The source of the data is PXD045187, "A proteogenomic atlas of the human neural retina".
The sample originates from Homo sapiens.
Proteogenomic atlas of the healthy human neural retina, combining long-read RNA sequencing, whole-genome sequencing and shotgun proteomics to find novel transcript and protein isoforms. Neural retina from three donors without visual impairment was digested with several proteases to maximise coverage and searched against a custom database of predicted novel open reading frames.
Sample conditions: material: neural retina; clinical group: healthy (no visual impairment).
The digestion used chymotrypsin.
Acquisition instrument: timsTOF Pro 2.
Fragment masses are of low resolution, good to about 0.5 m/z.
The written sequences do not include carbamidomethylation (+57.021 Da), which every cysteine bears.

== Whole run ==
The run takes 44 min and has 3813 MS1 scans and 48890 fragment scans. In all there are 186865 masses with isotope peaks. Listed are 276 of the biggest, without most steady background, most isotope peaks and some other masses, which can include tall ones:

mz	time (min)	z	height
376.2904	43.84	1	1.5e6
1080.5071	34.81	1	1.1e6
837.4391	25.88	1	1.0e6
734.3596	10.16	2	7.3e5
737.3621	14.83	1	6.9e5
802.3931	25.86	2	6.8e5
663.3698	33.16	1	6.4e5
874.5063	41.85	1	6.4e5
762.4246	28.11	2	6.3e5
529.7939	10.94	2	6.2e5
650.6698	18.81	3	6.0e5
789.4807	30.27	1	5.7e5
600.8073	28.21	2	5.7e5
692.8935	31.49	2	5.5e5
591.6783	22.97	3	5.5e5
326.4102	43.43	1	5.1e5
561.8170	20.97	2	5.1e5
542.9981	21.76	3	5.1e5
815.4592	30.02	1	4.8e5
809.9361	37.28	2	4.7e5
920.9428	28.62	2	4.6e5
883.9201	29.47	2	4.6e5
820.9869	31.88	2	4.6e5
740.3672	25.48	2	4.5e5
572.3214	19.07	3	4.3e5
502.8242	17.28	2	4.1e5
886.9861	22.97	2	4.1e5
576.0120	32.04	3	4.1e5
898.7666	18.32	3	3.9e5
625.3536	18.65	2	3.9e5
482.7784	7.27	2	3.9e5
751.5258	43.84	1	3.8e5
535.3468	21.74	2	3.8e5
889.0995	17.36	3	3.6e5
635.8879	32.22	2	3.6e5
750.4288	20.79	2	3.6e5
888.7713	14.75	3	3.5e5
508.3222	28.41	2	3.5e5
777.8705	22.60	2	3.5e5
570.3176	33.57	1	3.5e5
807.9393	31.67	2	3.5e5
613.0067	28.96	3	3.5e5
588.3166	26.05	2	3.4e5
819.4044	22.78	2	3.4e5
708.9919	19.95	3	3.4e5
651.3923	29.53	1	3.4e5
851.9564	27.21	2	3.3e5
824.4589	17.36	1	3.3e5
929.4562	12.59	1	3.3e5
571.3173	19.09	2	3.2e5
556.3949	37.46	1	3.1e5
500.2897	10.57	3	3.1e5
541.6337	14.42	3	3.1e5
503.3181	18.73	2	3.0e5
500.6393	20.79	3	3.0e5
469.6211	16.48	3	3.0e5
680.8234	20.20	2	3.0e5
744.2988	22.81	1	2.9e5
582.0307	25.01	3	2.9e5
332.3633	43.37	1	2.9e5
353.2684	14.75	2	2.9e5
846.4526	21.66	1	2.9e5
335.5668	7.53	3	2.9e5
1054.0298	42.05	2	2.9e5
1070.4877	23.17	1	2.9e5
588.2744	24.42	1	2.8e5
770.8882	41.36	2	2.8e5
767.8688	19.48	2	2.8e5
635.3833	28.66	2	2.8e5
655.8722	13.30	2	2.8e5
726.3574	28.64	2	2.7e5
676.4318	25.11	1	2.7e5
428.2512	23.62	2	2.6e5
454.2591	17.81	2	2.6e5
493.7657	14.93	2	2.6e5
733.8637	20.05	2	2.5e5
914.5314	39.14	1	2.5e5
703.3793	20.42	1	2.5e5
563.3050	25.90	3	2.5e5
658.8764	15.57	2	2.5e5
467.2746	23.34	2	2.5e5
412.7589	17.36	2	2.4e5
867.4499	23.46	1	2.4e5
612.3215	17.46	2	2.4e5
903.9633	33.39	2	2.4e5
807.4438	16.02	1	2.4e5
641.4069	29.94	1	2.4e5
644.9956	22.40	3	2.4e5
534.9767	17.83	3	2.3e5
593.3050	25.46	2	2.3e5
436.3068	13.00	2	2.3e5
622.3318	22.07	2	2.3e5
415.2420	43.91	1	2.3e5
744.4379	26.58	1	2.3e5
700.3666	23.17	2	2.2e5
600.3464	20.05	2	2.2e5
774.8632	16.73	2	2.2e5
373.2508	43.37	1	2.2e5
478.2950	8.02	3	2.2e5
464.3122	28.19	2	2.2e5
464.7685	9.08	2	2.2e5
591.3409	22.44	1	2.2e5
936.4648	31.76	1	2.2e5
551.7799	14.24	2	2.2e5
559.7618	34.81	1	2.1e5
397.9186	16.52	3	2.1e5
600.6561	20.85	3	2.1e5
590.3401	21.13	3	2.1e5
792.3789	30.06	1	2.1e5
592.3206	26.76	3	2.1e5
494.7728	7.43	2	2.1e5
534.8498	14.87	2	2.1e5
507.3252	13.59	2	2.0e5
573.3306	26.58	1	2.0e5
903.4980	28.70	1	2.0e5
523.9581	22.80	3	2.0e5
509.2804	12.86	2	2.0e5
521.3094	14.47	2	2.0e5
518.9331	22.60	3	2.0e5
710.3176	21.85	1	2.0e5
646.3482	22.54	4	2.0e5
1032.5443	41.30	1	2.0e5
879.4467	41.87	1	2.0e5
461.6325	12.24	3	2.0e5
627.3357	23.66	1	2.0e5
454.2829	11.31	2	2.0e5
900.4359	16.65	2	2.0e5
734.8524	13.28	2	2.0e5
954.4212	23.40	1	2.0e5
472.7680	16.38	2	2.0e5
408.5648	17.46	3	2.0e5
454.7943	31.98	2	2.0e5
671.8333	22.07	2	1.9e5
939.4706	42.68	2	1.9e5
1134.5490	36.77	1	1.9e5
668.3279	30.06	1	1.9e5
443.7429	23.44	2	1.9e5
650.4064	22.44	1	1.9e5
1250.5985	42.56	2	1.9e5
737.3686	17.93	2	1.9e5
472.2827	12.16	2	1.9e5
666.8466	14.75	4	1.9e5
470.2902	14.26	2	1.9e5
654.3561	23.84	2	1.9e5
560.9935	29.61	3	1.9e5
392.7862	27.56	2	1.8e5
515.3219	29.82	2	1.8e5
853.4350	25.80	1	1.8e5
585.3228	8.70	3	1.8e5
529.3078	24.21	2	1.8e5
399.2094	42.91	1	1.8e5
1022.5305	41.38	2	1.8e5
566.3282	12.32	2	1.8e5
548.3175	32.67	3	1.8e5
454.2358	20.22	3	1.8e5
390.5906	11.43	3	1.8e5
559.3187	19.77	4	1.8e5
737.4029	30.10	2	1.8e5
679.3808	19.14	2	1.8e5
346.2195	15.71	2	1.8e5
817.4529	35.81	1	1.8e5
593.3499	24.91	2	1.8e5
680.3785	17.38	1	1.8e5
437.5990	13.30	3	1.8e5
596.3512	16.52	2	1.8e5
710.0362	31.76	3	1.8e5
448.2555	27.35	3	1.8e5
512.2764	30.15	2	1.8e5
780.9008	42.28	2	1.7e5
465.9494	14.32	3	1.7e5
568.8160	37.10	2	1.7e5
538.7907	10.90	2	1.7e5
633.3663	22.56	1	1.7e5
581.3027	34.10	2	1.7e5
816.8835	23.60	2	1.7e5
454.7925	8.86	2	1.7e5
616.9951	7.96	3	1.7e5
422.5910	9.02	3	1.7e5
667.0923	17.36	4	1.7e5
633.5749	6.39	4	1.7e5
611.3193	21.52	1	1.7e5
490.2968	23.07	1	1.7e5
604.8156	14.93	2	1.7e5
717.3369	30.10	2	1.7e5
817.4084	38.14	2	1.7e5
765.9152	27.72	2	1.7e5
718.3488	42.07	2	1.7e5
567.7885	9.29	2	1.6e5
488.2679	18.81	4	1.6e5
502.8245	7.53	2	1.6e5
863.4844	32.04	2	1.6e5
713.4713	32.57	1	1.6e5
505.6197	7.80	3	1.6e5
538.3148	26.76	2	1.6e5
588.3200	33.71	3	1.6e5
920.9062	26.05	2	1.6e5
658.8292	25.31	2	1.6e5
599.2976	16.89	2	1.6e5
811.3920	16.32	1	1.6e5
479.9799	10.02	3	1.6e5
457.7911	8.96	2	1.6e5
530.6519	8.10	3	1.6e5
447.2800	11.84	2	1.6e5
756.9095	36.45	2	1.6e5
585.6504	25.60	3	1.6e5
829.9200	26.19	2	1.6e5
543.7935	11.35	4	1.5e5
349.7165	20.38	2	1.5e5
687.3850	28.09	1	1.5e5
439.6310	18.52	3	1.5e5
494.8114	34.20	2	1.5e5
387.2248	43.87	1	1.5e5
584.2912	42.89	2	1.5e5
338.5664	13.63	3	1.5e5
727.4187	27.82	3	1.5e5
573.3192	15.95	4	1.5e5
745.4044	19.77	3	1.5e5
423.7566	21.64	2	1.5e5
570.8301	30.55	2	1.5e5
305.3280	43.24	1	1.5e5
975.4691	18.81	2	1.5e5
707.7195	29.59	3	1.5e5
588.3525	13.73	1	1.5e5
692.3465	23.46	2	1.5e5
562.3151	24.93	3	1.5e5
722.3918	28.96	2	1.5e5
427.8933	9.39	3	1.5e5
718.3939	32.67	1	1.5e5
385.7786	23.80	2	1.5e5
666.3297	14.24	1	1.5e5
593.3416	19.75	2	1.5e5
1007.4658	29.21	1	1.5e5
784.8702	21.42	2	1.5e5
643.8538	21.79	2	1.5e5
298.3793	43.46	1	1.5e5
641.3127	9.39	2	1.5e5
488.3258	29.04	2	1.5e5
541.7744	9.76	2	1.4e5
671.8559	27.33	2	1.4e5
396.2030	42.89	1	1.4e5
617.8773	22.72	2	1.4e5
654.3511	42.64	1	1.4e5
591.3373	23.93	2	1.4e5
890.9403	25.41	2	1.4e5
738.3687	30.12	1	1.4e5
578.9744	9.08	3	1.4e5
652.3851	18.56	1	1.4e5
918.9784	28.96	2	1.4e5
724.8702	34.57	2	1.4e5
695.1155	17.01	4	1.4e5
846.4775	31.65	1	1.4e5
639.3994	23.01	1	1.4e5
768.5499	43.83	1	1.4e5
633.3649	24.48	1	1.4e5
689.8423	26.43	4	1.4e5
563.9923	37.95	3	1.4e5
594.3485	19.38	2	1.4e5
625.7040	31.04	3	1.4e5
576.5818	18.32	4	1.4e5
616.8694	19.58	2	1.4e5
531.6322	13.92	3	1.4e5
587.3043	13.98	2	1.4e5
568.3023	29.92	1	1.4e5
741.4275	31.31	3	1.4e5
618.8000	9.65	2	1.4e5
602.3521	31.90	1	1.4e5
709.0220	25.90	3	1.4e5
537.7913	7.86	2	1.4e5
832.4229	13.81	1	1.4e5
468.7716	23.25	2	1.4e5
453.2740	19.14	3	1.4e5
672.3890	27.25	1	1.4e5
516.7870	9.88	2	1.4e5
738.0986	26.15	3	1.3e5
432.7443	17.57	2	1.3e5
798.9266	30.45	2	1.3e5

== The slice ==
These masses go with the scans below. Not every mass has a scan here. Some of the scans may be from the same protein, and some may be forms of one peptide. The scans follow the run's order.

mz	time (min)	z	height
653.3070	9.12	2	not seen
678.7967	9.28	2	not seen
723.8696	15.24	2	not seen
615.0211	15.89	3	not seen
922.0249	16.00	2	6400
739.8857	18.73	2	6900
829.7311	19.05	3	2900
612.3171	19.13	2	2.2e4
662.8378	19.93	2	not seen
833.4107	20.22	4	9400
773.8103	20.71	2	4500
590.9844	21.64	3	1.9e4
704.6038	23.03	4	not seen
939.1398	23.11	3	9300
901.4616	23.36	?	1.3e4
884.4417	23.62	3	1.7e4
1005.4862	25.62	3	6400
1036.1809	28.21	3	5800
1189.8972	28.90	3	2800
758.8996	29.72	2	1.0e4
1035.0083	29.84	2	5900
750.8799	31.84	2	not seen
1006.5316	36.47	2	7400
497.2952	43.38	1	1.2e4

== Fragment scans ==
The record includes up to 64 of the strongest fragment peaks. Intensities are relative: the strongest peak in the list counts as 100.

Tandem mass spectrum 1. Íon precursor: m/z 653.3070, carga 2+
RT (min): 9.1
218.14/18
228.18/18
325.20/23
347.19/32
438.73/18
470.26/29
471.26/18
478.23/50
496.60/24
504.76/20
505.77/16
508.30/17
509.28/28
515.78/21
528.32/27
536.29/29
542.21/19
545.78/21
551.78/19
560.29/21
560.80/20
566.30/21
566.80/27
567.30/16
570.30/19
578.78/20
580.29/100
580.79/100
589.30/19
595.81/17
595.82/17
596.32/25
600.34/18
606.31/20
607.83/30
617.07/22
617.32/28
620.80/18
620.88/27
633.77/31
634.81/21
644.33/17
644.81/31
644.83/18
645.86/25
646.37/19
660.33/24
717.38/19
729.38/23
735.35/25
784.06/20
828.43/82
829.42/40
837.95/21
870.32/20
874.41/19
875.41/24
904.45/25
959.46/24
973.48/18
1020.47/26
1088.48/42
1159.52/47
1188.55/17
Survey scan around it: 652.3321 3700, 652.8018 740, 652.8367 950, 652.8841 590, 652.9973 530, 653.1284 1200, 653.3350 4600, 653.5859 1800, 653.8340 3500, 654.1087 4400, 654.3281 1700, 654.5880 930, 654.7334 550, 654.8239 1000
Best candidate: DAVEREKMEAQ
Confidence: 0.99
Source protein: A-kinase anchor protein 12 (AKAP12, Q02952)
Assignments: 580.29 b10++, 828.43 b7, 478.23 y4, 1159.52 b10, 1088.48 b9, 829.42 b7 isotope, 347.19 y3, 1020.47 y8, 735.35 y6, 959.46 b8, 560.29 y9++, 606.31 y5, 589.30 y5-NH3, 874.41 y7-NH3, 218.14 y2, 595.81 y10++, 644.33 precursor-H2O++

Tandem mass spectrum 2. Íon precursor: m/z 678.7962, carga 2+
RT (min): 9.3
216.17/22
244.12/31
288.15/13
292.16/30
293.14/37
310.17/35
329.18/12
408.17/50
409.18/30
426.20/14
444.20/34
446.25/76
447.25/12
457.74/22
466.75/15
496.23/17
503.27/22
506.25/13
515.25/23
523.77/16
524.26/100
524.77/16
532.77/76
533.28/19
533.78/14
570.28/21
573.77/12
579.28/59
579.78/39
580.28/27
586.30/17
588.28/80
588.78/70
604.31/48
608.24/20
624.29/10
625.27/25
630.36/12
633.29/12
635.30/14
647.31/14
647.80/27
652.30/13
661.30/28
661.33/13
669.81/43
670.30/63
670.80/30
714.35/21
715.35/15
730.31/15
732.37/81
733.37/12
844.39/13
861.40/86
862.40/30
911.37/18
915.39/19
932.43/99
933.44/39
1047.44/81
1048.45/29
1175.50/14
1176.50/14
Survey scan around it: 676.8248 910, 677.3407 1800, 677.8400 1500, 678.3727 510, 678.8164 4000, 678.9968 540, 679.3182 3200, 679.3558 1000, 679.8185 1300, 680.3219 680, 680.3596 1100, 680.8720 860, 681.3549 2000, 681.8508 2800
Best candidate: SKTEGTQEADQY
Confidence: 0.99
Source protein: A-kinase anchor protein 12 (AKAP12, Q02952)
Assignments: 524.26 b10++, 932.43 b9, 861.40 b8, 1047.44 b10, 732.37 b7, 588.28 b11++, 446.25 b4, 408.17 y3-NH3, 604.31 b6, 669.81 precursor-H2O++, 933.44 b9 isotope, 310.17 y2, 292.16 y2-H2O, 862.40 b8 isotope, 1048.45 b10 isotope, 625.27 y5, 216.17 b2, 503.27 b5, 714.35 b7-H2O, 608.24 y5-NH3, 915.39 b9-NH3, 911.37 y8, 496.23 y4, 586.30 b6-H2O, 466.75 b9++, 635.30 y11++, 1175.50 b11, 844.39 b8-NH3, 733.37 b7 isotope, 447.25 b4 isotope

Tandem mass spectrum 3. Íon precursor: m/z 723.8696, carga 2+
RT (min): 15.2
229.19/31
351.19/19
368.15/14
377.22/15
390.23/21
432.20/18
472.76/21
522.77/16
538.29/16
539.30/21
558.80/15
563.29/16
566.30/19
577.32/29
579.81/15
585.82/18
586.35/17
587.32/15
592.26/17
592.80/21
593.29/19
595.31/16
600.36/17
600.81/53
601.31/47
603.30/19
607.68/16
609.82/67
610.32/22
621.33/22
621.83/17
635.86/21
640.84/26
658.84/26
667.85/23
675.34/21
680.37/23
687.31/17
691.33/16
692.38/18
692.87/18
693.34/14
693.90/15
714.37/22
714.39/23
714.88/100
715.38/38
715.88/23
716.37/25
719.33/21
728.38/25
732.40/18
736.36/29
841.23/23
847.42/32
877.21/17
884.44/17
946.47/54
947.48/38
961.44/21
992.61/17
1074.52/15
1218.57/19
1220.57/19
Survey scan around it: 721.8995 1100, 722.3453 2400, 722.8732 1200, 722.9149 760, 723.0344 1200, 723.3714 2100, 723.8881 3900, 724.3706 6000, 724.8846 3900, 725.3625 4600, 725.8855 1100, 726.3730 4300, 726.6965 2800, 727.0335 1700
Best candidate: SSQERMKVQGSPL
Confidence: 0.99
Source protein: A-kinase anchor protein 12 (AKAP12, Q02952)
Assignments: 714.88 precursor-H2O++, 609.82 b11++, 946.47 b8, 947.48 b8 isotope, 847.42 b7, 229.19 y2, 728.38 y7, 680.37 y12++, 719.33 b6, 1218.57 b11, 432.20 b4, 600.36 y6, 691.33 a6, 1074.52 b9

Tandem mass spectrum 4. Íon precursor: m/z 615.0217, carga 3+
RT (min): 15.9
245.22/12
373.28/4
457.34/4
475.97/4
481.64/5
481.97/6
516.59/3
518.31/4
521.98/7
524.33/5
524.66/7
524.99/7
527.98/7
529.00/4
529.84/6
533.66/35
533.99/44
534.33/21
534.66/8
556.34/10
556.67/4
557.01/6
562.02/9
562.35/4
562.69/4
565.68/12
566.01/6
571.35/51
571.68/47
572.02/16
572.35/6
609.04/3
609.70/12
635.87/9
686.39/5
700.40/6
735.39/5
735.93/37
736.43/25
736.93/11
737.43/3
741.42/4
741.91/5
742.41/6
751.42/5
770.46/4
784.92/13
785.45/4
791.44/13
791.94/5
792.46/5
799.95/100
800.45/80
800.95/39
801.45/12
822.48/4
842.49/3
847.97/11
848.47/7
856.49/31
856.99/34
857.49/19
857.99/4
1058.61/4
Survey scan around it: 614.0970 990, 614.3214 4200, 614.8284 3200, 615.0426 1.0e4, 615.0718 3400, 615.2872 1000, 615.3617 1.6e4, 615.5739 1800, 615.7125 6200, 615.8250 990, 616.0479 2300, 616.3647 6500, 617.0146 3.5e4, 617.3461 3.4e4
Best candidate: TVKKDKTEKPDTVQLL
Confidence: 0.99
Source protein: A-kinase anchor protein 12 (AKAP12, Q02952)
Assignments: 799.95 b14++, 571.35 b15+++, 533.99 b14+++, 735.93 b13++, 856.49 b15++, 245.22 y2, 847.97 b15-NH3++ or b15-H2O++, 556.34 y5-NH3, 635.87 b11++, 521.98 y9++, 700.40 b6, 529.84 b9++, 686.39 b12++, 373.28 y3, 785.45 y7, 1058.61 b9

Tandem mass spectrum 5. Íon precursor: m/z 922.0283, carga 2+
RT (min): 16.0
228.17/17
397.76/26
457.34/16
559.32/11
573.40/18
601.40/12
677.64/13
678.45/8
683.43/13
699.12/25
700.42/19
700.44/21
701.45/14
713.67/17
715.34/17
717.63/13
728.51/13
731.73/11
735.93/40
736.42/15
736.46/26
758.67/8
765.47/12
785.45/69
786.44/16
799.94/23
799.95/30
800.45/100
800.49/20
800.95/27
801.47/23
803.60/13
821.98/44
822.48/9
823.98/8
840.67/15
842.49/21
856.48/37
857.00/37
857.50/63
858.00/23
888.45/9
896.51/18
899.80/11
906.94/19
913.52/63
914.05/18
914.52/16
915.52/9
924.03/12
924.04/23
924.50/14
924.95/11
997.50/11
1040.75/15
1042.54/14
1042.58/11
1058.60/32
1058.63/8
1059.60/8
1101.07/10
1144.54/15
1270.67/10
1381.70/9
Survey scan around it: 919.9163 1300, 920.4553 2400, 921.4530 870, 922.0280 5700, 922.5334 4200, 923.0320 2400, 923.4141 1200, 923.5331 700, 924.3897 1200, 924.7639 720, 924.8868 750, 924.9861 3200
Same neutral mass as scan 4, at another charge and at about the same time. Recurring here: that scan's b6, b9, b13++, b14++, b15++ and y7.
Best candidate: TVKKDKTEKPDTVQLL
Confidence: 0.99
Source protein: A-kinase anchor protein 12 (AKAP12, Q02952)
Assignments: 785.45 y7, 913.52 y8, 821.98 y14++, 735.93 b13++, 856.48 b15++, 1058.60 b9, 799.95 b14++, 801.47 b7, 700.44 b6, 573.40 y5, 896.51 y8-NH3, 457.34 b4, 786.44 y7 isotope, 1042.54 y9, 683.43 b6-NH3, 1270.67 b11

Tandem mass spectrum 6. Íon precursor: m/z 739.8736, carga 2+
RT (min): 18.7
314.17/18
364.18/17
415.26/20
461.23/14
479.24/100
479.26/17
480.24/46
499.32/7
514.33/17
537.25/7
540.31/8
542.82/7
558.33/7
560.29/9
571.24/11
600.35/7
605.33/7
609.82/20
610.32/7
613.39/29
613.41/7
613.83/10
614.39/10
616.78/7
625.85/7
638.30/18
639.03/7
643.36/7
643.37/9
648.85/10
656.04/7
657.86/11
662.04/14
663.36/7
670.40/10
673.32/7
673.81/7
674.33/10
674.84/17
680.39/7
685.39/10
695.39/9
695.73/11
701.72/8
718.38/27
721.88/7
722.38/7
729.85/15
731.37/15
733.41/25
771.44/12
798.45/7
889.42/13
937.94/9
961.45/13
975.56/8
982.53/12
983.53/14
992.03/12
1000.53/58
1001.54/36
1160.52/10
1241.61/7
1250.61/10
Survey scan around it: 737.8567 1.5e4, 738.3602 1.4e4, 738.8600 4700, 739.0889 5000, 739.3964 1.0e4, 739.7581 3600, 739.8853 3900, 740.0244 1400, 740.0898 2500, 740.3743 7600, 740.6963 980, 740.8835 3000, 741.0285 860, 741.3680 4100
Best candidate: TQGKVVGQTTPESF
Confidence: 0.99
Source protein: A-kinase anchor protein 12 (AKAP12, Q02952)
Assignments: 479.24 y4, 1000.53 b10, 1001.54 b10 isotope, 613.39 b6, 415.26 b4, 514.33 b5, 364.18 y3-H2O, 983.53 b10-NH3, 461.23 y4-H2O, 982.53 b10-H2O, 670.40 b7, 613.83 b12++, 663.36 y6-H2O, 798.45 b8, 680.39 y13-H2O++

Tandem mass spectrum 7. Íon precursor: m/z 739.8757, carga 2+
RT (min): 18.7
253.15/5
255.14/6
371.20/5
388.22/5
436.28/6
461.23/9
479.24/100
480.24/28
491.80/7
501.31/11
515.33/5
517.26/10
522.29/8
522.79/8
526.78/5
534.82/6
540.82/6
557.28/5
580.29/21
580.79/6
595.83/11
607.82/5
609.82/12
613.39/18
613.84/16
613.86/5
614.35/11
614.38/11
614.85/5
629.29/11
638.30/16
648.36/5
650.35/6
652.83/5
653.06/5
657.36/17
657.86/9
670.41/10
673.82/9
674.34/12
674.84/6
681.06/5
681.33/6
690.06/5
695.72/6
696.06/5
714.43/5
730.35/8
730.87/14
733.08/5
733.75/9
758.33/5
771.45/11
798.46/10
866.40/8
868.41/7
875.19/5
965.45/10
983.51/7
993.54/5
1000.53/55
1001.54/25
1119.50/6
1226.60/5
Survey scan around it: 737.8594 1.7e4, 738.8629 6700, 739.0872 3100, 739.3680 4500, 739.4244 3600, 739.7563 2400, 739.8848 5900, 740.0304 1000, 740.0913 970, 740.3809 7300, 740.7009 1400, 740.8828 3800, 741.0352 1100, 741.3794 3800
The same precursor as scan 6 and at about the same time. Recurring here: scan 6's b6, b7, b8, b10, b12++ and y4.
Best candidate: TQGKVVGQTTPESF
Confidence: 0.99
Source protein: A-kinase anchor protein 12 (AKAP12, Q02952)
Assignments: 479.24 y4, 1000.53 b10, 480.24 y4 isotope, 1001.54 b10 isotope, 580.29 y5, 613.39 b6, 657.36 b13++, 613.84 b12++, 730.87 precursor-H2O++, 965.45 y9, 798.46 b8, 670.41 b7, 461.23 y4-H2O, 866.40 y8, 983.51 b10-NH3, 681.33 y6, 253.15 y2, 1226.60 b12

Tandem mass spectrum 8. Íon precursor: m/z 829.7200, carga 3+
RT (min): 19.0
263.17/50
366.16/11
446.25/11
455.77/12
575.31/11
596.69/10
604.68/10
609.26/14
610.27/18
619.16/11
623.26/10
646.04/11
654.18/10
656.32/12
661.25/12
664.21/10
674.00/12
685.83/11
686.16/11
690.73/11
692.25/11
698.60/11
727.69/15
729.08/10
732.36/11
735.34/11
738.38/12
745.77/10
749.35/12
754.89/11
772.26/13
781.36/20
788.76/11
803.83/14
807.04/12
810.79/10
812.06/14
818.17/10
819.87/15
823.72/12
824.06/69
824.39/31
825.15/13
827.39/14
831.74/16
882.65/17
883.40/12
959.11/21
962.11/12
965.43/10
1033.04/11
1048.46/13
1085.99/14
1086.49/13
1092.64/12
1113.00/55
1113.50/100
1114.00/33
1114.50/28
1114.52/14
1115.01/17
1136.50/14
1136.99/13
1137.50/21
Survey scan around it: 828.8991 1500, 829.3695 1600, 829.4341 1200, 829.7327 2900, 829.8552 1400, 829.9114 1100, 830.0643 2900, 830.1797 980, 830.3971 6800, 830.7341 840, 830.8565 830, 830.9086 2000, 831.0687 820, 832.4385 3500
Best candidate: SKTEGTQEADQYADEKTKDVPF
Confidence: 0.90
Source protein: A-kinase anchor protein 12 (AKAP12, Q02952)
Assignments: 1113.50 b20++, 824.06 precursor-H2O+++, 263.17 y2, 1085.99 y19++, 1136.50 y20++, 827.39 b15++, 446.25 b4, 732.36 b7

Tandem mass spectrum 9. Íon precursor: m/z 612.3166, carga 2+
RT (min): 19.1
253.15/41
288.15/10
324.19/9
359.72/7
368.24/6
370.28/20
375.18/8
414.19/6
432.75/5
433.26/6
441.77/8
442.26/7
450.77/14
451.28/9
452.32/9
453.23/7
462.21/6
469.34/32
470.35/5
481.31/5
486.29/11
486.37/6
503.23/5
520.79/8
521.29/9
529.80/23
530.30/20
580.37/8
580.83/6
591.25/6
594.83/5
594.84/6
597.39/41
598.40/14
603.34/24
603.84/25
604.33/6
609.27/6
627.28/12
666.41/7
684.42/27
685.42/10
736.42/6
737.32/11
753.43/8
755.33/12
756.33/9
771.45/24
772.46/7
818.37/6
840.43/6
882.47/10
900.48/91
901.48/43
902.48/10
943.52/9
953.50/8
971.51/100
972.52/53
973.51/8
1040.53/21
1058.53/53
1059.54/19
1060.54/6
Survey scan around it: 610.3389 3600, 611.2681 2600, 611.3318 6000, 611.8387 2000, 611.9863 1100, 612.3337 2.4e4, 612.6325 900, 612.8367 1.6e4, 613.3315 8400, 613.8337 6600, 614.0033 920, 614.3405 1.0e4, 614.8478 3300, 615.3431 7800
Best candidate: KIQVQSSEASF
Confidence: 0.99
Source protein: A-kinase anchor protein 12 (AKAP12, Q02952)
Assignments: 971.51 b9, 900.48 b8, 1058.53 b10, 972.52 b9 isotope, 901.48 b8 isotope, 253.15 y2, 597.39 b5, 469.34 b4, 684.42 b6, 603.34 precursor-H2O++, 771.45 b7, 529.80 b10++, 1040.53 b10-H2O, 370.28 b3, 1059.54 b10 isotope, 598.40 b5 isotope, 450.77 b8++, 627.28 y6, 755.33 y7, 486.29 b9++, 737.32 y7-H2O, 882.47 b8-H2O, 685.42 b6 isotope, 451.28 b4-H2O, 943.52 a9, 324.19 y3, 753.43 b7-H2O, 953.50 b9-H2O, 580.37 b5-NH3, 453.23 y4, 666.41 b6-H2O, 772.46 b7 isotope, 609.27 y6-H2O, 470.35 b4 isotope

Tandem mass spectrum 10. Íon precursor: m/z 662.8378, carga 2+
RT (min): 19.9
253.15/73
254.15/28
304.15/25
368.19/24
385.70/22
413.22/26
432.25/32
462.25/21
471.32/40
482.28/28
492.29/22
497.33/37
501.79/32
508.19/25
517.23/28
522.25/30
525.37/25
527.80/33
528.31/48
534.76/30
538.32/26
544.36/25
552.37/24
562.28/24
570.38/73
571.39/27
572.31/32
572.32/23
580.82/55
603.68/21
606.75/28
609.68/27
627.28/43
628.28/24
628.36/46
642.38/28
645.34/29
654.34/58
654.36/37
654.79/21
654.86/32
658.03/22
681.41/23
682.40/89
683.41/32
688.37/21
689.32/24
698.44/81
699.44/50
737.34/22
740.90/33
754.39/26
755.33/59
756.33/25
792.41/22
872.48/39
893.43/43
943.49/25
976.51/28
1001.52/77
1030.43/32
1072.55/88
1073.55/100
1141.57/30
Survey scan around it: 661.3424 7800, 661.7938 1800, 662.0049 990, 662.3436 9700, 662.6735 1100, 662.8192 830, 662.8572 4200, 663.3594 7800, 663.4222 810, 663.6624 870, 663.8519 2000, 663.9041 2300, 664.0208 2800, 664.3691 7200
Compared with scan 9, the neutral mass is about 101.04 Da heavier. Recurring here: that scan's y2, y6 and y7. Moved by the same mass: scan 9's b3 to 471.32 (b4 here), b4 to 570.38 (b5 here), b5 to 698.44 (b6 here), b7 to 872.48 (b8 here), b8 to 1001.52 (b9 here).
Best candidate: TKIQVQSSEASF
Confidence: 0.99
Source protein: A-kinase anchor protein 12 (AKAP12, Q02952)
Assignments: 1072.55 b10, 698.44 b6, 1001.52 b9, 570.38 b5, 253.15 y2, 755.33 y7, 627.28 y6, 471.32 b4, 872.48 b8, 1141.57 b11-H2O, 571.39 b5 isotope, 756.33 y7 isotope, 552.37 b5-H2O, 681.41 b6-NH3, 737.34 y7-H2O

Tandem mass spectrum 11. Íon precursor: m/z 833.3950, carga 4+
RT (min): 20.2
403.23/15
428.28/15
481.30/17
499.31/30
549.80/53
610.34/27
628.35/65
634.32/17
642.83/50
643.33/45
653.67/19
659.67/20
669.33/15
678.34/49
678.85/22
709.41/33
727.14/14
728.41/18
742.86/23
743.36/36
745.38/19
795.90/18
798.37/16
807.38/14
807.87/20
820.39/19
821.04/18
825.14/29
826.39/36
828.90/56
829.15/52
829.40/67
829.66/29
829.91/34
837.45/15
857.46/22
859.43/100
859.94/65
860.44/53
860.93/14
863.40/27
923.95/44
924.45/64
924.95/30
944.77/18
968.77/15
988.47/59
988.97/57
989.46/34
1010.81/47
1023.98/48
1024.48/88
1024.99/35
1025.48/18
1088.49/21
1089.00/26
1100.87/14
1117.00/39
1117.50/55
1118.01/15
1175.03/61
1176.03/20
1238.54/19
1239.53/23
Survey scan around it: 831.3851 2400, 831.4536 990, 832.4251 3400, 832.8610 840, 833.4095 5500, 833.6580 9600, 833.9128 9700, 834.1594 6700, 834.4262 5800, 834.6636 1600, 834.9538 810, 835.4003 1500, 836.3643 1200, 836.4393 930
Best candidate: EKGLAEVQQDGEAEEGATSDGEKKREGVTPW
Confidence: 0.99
Source protein: A-kinase anchor protein 12 (AKAP12, Q02952)
Assignments: 859.43 y16++, 1024.48 y19++, 628.35 b6, 1175.03 y22++, 988.47 y18++, 828.90 precursor-H2O++++, 1117.50 y21++, 549.80 b10++, 642.83 b12++, 678.34 b13++, 1010.81 b29+++, 923.95 y17++, 709.41 b7-H2O, 499.31 b5, 610.34 b6-H2O, 1089.00 y20++, 742.86 b14++, 659.67 y18+++, 1238.54 y23++, 481.30 b5-H2O, 798.37 b15-H2O++, 837.45 b8-H2O, 403.23 y3, 968.77 y27+++, 428.28 b4, 807.38 b15++

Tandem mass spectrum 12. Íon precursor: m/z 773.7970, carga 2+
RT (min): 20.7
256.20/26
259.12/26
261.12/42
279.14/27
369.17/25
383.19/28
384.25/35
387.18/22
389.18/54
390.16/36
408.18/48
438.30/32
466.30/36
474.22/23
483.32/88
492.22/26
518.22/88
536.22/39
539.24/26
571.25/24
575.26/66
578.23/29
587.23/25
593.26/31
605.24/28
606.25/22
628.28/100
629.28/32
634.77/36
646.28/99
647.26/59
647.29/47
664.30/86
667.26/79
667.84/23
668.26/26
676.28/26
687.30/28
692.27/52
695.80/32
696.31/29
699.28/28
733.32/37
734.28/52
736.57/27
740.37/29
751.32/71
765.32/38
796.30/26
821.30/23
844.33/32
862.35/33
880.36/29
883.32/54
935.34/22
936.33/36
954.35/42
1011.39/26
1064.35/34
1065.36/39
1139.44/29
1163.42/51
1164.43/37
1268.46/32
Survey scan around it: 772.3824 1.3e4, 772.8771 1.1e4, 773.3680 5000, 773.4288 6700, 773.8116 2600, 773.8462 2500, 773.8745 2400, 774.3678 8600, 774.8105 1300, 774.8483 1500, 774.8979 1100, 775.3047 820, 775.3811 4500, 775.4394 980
Best candidate: SSTESTASEMQEEM
Confidence: 0.99
Source protein: A-kinase anchor protein 12 (AKAP12, Q02952)
Assignments: 646.28 b7-H2O, 664.30 b7, 667.26 y5, 751.32 b8, 575.26 b6-H2O, 883.32 y7, 408.18 y3, 954.35 y8, 536.22 y4, 733.32 b8-H2O, 862.35 b9-H2O, 1268.46 b12, 593.26 b6, 1139.44 b11, 880.36 b9, 279.14 y2, 259.12 b3-NH3, 1011.39 b10, 796.30 y6, 492.22 b5, 474.22 b5-H2O, 387.18 b4-H2O

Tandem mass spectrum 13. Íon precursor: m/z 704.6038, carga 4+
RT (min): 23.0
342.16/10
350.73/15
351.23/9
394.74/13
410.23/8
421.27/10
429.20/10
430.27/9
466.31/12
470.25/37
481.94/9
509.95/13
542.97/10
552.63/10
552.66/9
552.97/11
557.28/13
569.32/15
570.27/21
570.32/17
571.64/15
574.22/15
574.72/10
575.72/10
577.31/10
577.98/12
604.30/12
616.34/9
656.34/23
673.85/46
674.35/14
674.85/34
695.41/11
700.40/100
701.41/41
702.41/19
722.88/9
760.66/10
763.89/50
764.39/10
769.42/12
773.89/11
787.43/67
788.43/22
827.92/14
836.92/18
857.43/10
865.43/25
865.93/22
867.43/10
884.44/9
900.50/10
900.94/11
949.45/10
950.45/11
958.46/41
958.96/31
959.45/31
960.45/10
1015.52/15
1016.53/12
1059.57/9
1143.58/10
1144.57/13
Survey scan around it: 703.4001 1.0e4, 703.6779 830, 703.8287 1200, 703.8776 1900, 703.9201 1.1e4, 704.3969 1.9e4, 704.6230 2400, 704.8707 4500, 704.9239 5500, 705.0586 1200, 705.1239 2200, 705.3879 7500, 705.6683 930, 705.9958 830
Best candidate: VKLKETCVSGEDPTQGADLSPDEKVL
Confidence: 0.90
Source protein: A-kinase anchor protein 12 (AKAP12, Q02952)
Assignments: 700.40 y6, 787.43 y7, 763.89 b14-H2O++, 673.85 b12++, 701.41 y6 isotope, 958.96 b18++, 865.43 b16++, 788.43 y7 isotope, 836.92 b15++, 1015.52 y9, 827.92 b15-H2O++, 769.42 y7-H2O, 1016.53 y9 isotope, 900.94 b17++, 900.50 y8, 857.43 y16++, 1143.58 y11, 616.34 b11++

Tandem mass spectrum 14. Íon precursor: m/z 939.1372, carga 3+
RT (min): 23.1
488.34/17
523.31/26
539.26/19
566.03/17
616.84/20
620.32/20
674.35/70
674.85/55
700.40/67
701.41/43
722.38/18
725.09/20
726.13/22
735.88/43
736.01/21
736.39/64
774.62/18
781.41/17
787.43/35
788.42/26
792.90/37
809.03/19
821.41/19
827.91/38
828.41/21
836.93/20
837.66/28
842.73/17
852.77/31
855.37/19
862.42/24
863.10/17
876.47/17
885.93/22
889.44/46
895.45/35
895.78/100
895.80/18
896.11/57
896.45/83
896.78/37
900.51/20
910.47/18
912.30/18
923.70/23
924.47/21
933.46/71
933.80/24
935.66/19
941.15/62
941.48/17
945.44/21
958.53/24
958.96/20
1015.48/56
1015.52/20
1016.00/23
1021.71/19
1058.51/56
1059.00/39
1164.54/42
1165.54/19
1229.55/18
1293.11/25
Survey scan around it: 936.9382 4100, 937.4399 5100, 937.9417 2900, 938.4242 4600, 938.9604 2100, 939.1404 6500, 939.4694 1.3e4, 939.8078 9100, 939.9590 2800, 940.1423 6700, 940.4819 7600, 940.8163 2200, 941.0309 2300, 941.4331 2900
Same neutral mass as scan 13, at another charge and at about the same time. Shared peaks include that scan's b15++, y6, y7, y8 and y9.
Best candidate: VKLKETCVSGEDPTQGADLSPDEKVL
Confidence: 0.99
Source protein: A-kinase anchor protein 12 (AKAP12, Q02952)
Assignments: 895.78 b25+++, 933.46 precursor-H2O+++, 700.40 y6, 1058.51 b20++, 1015.48 y9, 1164.54 b22++, 792.90 y15++, 787.43 y7, 523.31 b9++, 1293.11 b24++, 958.53 b8 or b18++, 885.93 y17++, 836.93 b15++, 900.51 y8, 722.38 b13++, 488.34 y4, 941.48 b8-NH3

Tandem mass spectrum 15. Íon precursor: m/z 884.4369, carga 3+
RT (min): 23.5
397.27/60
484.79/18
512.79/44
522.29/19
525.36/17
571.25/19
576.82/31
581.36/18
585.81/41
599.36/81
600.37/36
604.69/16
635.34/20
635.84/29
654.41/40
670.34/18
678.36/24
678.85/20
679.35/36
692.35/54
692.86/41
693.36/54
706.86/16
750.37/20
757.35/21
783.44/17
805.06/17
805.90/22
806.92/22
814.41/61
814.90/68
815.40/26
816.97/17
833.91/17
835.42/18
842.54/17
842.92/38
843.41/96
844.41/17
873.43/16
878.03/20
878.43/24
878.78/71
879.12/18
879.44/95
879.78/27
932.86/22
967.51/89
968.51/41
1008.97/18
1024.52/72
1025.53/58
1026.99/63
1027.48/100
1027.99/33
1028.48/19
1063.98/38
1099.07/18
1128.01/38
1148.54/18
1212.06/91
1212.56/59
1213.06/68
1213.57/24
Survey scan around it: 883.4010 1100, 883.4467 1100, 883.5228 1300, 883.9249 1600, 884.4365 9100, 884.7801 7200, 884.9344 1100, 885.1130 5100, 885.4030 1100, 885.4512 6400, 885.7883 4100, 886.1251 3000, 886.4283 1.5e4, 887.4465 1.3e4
Best candidate: EKVELPSEEQVSGSQGPSEEKPAPL
Confidence: 0.99
Source protein: A-kinase anchor protein 12 (AKAP12, Q02952)
Assignments: 1027.48 y20++, 1212.06 b23++, 967.51 y9, 599.36 b5, 1024.52 y10, 878.78 precursor-H2O+++, 814.41 b15++, 397.27 y4, 1025.53 y10 isotope, 692.35 y14++, 968.51 y9 isotope, 654.41 y6, 1128.01 b21++, 842.92 b16++, 1063.98 b20++, 600.37 b5 isotope, 678.36 b12++ or b6-H2O, 750.37 b14++, 1148.54 y22++, 581.36 b5-H2O, 833.91 b16-H2O++, 783.44 y7 or b7, 525.36 y5, 706.86 b13++

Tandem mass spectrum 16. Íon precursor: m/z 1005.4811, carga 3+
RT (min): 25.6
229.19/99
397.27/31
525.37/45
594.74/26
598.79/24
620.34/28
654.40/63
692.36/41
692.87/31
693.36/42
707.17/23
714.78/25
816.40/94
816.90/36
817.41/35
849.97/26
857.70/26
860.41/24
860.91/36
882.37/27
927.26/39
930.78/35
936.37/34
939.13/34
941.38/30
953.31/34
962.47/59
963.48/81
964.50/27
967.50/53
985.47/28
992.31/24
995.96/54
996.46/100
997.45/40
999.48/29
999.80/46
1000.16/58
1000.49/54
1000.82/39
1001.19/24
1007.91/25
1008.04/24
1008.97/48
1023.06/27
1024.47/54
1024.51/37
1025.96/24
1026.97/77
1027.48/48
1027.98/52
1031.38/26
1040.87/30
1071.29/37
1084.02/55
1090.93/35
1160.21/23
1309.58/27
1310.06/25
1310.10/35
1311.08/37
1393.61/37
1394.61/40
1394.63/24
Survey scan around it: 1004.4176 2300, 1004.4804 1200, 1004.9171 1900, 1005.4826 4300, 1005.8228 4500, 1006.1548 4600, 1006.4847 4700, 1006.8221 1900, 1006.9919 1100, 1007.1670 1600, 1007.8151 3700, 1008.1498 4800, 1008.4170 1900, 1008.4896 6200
Relative to scan 15, the neutral mass is about 363.13 Da heavier. The peaks in common include scan 15's y4, y5, y6, y9, y10 and y14++. Shifted by that mass, divided by the ion's charge: scan 15's b5 to 962.47 (b8 here), b15++ to 996.46 (b18++ here), b23++ to 1393.61 (b26++ here).
Best candidate: AEYEKVELPSEEQVSGSQGPSEEKPAPL
Confidence: 0.90
Source protein: A-kinase anchor protein 12 (AKAP12, Q02952)
Assignments: 996.46 b18++, 229.19 y2, 816.40 b14++, 1026.97 y20++, 654.40 y6, 962.47 b8, 1084.02 y21++, 967.50 y9, 999.80 precursor-H2O+++, 525.37 y5, 692.36 y14++, 1024.51 y10, 1393.61 b26++, 1310.10 b24++, 939.13 y26+++, 397.27 y4, 620.34 y12++

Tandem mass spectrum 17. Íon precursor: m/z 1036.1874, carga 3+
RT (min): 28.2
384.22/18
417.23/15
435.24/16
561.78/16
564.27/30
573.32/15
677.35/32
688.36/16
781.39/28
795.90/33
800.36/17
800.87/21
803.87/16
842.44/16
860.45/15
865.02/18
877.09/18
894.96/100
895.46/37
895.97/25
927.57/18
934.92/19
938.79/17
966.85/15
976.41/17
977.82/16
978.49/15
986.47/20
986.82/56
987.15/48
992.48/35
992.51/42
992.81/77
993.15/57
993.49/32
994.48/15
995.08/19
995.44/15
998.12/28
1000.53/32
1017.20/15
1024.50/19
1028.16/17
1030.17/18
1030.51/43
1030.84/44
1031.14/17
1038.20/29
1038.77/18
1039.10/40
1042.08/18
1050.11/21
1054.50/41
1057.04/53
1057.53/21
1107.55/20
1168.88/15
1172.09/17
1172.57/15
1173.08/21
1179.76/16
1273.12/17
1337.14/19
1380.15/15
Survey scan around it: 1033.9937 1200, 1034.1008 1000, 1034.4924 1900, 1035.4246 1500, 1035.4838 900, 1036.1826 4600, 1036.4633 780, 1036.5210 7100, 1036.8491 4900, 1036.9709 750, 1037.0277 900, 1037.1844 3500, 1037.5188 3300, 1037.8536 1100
Best candidate: TQGKVVGQTTPESFEKAPQVTESIESSEL
Confidence: 0.90
Source protein: A-kinase anchor protein 12 (AKAP12, Q02952)
Assignments: 894.96 b17++, 992.81 b28+++, 1057.04 b20++, 1030.51 precursor-H2O+++, 1054.50 y19++, 677.35 y6, 1000.53 b10, 564.27 y5, 781.39 b8-NH3, 1107.55 b21++, 1337.14 b25++, 976.41 y9-H2O, 1172.09 b22++, 435.24 y4, 417.23 y4-H2O, 1380.15 b26++

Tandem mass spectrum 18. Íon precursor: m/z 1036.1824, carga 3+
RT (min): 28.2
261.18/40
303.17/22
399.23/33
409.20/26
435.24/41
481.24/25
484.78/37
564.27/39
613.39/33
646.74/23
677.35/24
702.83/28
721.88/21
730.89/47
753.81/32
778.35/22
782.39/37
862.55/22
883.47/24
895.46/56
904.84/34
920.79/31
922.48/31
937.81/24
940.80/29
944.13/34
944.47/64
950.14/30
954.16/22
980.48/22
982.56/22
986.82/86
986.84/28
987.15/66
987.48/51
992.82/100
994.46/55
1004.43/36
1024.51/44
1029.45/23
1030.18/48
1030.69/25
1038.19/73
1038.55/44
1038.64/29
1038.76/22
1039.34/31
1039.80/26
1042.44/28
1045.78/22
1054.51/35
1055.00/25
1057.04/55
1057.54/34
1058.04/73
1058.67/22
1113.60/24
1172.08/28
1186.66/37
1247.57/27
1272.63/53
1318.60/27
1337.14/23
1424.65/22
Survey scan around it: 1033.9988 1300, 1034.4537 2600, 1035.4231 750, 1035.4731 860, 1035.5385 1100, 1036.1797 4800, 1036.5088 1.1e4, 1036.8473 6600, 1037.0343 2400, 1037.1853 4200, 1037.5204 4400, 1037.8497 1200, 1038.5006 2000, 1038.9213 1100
The same precursor as scan 17 and at about the same time. Recurring here: scan 17's b20++, b22++, b25++, b28+++, y4, y5 and y6.
Best candidate: TQGKVVGQTTPESFEKAPQVTESIESSEL
Confidence: 0.90
Source protein: A-kinase anchor protein 12 (AKAP12, Q02952)
Assignments: 992.82 b28+++, 994.46 y9, 1057.04 b20++, 1272.63 b24++, 1030.18 precursor-H2O+++, 730.89 b14++, 435.24 y4, 261.18 y2, 564.27 y5, 613.39 b6, 920.79 b26+++, 940.80 y17++ or y26+++, 1172.08 b22++, 1318.60 y12, 1247.57 y23++, 677.35 y6, 1337.14 b25++, 982.56 b10-H2O, 721.88 b14-H2O++

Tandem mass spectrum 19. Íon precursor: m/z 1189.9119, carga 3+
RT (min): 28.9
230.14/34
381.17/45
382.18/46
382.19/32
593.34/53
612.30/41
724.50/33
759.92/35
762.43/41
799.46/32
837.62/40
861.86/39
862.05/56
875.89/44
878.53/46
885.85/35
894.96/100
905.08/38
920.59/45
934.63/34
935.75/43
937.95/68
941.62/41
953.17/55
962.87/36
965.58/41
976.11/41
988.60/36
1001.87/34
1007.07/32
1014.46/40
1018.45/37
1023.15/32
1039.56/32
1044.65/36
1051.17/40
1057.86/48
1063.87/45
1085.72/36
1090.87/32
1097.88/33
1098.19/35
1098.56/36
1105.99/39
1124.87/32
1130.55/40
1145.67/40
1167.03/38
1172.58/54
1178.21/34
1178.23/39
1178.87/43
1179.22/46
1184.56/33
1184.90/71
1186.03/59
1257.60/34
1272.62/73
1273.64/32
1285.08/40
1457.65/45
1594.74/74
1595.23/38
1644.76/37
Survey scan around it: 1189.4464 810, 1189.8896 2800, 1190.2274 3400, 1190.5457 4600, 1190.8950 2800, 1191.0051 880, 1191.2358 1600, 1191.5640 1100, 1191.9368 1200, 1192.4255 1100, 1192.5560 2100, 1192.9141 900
Relative to scan 17, this peptide measures about 461.17 Da heavier. Shared peaks include scan 17's b17++ and b22++. Moved by the same mass, divided by the ion's charge: that scan's y19++ to 1285.08 (y23++ here).
Best candidate: TQGKVVGQTTPESFEKAPQVTESIESSELVTTC
Confidence: 0.75
Source protein: A-kinase anchor protein 12 (AKAP12, Q02952), if the peptide is right
Assignments: 894.96 b17++, 1594.74 b30++, 1272.62 b24++, 1172.58 b22++, 593.34 y5, 381.17 y3, 1285.08 y23++, 1644.76 b31++, 230.14 b2

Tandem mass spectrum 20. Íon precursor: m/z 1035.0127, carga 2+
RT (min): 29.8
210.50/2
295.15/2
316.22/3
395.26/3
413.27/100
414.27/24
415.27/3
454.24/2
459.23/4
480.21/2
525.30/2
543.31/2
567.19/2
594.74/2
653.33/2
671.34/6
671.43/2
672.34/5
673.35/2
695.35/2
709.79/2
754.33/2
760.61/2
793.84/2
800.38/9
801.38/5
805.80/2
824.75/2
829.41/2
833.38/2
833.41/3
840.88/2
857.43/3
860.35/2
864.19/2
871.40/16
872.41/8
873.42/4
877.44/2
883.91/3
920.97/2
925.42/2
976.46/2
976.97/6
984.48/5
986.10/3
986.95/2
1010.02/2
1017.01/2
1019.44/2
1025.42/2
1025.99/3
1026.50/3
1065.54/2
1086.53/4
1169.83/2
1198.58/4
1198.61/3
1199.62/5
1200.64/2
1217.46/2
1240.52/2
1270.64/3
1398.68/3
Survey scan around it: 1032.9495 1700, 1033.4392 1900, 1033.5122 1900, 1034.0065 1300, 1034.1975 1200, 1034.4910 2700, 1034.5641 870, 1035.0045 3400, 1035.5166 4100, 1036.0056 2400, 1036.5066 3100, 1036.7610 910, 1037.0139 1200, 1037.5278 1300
Best candidate: TEEVLEREVIAEEEPPTV
Confidence: 0.99
Source protein: A-kinase anchor protein 12 (AKAP12, Q02952)
Assignments: 413.27 y4, 414.27 y4 isotope, 871.40 y8, 800.38 y7, 872.41 y8 isotope, 671.34 y6, 801.38 y7 isotope, 459.23 b4, 1198.58 b10, 316.22 y3, 1398.68 b12, 857.43 b7, 395.26 y4-H2O, 1025.99 precursor-H2O++, 1065.54 y10-H2O

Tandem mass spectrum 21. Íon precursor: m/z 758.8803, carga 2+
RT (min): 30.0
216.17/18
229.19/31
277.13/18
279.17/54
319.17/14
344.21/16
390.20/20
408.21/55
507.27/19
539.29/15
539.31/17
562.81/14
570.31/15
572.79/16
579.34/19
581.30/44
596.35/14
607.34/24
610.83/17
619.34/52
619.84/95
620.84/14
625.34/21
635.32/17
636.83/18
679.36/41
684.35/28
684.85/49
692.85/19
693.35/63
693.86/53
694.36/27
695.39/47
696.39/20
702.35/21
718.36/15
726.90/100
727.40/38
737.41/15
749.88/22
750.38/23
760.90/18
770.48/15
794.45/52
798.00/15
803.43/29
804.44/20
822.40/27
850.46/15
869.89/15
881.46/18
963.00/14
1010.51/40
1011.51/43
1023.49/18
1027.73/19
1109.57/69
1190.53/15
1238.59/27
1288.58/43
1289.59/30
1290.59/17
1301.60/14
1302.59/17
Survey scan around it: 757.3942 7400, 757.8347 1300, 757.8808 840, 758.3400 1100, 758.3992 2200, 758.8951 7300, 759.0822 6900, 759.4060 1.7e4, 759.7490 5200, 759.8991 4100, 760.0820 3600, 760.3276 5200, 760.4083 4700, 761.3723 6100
Best candidate: SKPPEGVVSEVEM[Oxidation]L
Confidence: 0.99
Source protein: A-kinase anchor protein 12 (AKAP12, Q02952)
Assignments: 619.84 b12++, 1109.57 b11, 693.35 b13++, 408.21 y3, 279.17 y2, 794.45 b8, 695.39 b7, 1010.51 b10, 822.40 y7, 1238.59 b12, 749.88 precursor-H2O++, 390.20 y3-H2O, 696.39 b7 isotope, 507.27 y4, 579.34 b6-NH3, 216.17 b2, 881.46 b9, 539.31 b5, 1301.60 y12, 596.35 b6

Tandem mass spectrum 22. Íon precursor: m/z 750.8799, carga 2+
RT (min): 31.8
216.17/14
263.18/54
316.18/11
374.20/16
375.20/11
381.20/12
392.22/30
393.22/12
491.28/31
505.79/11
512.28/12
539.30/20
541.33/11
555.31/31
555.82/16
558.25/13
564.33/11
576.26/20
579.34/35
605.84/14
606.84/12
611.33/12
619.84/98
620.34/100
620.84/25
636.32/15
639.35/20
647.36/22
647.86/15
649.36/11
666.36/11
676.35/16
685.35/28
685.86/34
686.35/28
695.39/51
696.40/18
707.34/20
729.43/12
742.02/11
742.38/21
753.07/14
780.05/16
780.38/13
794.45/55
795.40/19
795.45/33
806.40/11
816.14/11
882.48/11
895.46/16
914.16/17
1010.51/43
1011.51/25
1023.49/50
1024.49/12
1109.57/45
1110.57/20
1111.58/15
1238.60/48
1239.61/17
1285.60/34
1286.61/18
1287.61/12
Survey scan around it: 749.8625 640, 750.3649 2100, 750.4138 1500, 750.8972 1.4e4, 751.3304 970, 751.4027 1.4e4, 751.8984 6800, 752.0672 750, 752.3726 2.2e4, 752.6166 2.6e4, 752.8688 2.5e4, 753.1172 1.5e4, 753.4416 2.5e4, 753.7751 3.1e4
Compared with scan 21, this peptide measures about 16.00 Da lighter. The peaks in common include that scan's b2, b5, b7, b8, b10, b11, b12 and b12++. Shifted by that mass, divided by the ion's charge: that scan's b13++ to 685.35, y2 to 263.18, y3 to 392.22, y4 to 491.28, y7 to 806.40.
Best candidate: SKPPEGVVSEVEML
Confidence: 0.99
Source protein: A-kinase anchor protein 12 (AKAP12, Q02952)
Assignments: 620.34 y5, 619.84 b12++, 794.45 b8, 263.18 y2, 695.39 b7, 1238.60 b12, 1109.57 b11, 1010.51 b10, 579.34 b6-NH3, 1285.60 y12, 491.28 y4, 555.31 b11++, 392.22 y3, 685.35 b13++, 1011.51 b10 isotope, 707.34 y6, 1110.57 b11 isotope, 539.30 b5, 795.40 b8 isotope, 696.40 b7 isotope, 1286.61 y12 isotope, 1239.61 b12 isotope, 374.20 y3-H2O, 216.17 b2, 806.40 y7, 505.79 b10++, 742.02 precursor-H2O++

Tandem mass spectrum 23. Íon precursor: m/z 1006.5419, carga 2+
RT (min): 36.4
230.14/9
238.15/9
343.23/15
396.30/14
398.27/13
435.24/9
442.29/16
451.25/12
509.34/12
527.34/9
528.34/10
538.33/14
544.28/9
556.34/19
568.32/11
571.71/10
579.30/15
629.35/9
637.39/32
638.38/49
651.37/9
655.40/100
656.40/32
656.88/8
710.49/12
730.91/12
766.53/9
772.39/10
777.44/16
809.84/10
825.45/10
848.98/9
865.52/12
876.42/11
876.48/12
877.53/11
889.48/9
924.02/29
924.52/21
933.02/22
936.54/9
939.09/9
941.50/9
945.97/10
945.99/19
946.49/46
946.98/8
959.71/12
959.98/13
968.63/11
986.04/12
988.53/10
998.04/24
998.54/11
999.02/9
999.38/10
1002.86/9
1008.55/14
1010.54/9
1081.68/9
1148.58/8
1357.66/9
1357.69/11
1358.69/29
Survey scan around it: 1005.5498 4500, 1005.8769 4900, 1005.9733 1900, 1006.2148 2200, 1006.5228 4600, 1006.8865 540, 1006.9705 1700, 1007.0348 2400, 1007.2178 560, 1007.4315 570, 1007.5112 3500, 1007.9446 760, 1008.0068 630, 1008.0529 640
Best candidate: LQTVNVPIIDGAKEVSSLE
Confidence: 0.90
Source protein: A-kinase anchor protein 12 (AKAP12, Q02952)
Assignments: 655.40 b6, 638.38 b6-NH3, 656.40 b6 isotope, 637.39 b6-H2O, 556.34 b5, 442.29 b4, 343.23 b3, 538.33 b5-H2O, 865.52 b8, 1357.69 y13, 528.34 a5, 435.24 y4

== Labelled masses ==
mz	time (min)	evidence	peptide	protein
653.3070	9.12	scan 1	DAVEREKMEAQ	AKAP12
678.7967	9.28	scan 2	SKTEGTQEADQY	AKAP12
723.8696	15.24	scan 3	SSQERMKVQGSPL	AKAP12
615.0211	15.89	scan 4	TVKKDKTEKPDTVQLL	AKAP12
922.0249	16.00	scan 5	TVKKDKTEKPDTVQLL	AKAP12
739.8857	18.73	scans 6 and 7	TQGKVVGQTTPESF	AKAP12
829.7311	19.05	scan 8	SKTEGTQEADQYADEKTKDVPF	AKAP12
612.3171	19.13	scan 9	KIQVQSSEASF	AKAP12
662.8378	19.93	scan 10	TKIQVQSSEASF	AKAP12
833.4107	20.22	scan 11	EKGLAEVQQDGEAEEGATSDGEKKREGVTPW	AKAP12
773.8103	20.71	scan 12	SSTESTASEMQEEM	AKAP12
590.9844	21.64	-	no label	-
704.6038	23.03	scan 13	VKLKETCVSGEDPTQGADLSPDEKVL	AKAP12
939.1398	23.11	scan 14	VKLKETCVSGEDPTQGADLSPDEKVL	AKAP12
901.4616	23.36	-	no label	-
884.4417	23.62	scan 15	EKVELPSEEQVSGSQGPSEEKPAPL	AKAP12
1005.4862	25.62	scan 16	AEYEKVELPSEEQVSGSQGPSEEKPAPL	AKAP12
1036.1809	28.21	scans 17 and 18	TQGKVVGQTTPESFEKAPQVTESIESSEL	AKAP12
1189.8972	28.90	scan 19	TQGKVVGQTTPESFEKAPQVTESIESSELVTTC (uncertain)	AKAP12, if the peptide is right
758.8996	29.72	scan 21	SKPPEGVVSEVEM[Oxidation]L	AKAP12
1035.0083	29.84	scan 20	TEEVLEREVIAEEEPPTV	AKAP12
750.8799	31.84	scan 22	SKPPEGVVSEVEML	AKAP12
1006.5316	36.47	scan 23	LQTVNVPIIDGAKEVSSLE	AKAP12
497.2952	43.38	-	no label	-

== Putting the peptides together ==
- Scans 1, 2, 3, 4, 5, 6, 7, 8, 9, 10, 11, 12, 13, 14, 15, 16, 17, 18, 20, 21, 22 and 23: 17 peptides of A-kinase anchor protein 12 (AKAP12, Q02952). These scans cover residues 184-199, 372-399, 464-516, 580-610, 644-657, 853-863, 933-950, 1107-1135, 1259-1280, 1375-1393 and 1408-1419 of its 1782 residues. Scan 19 may belong here too.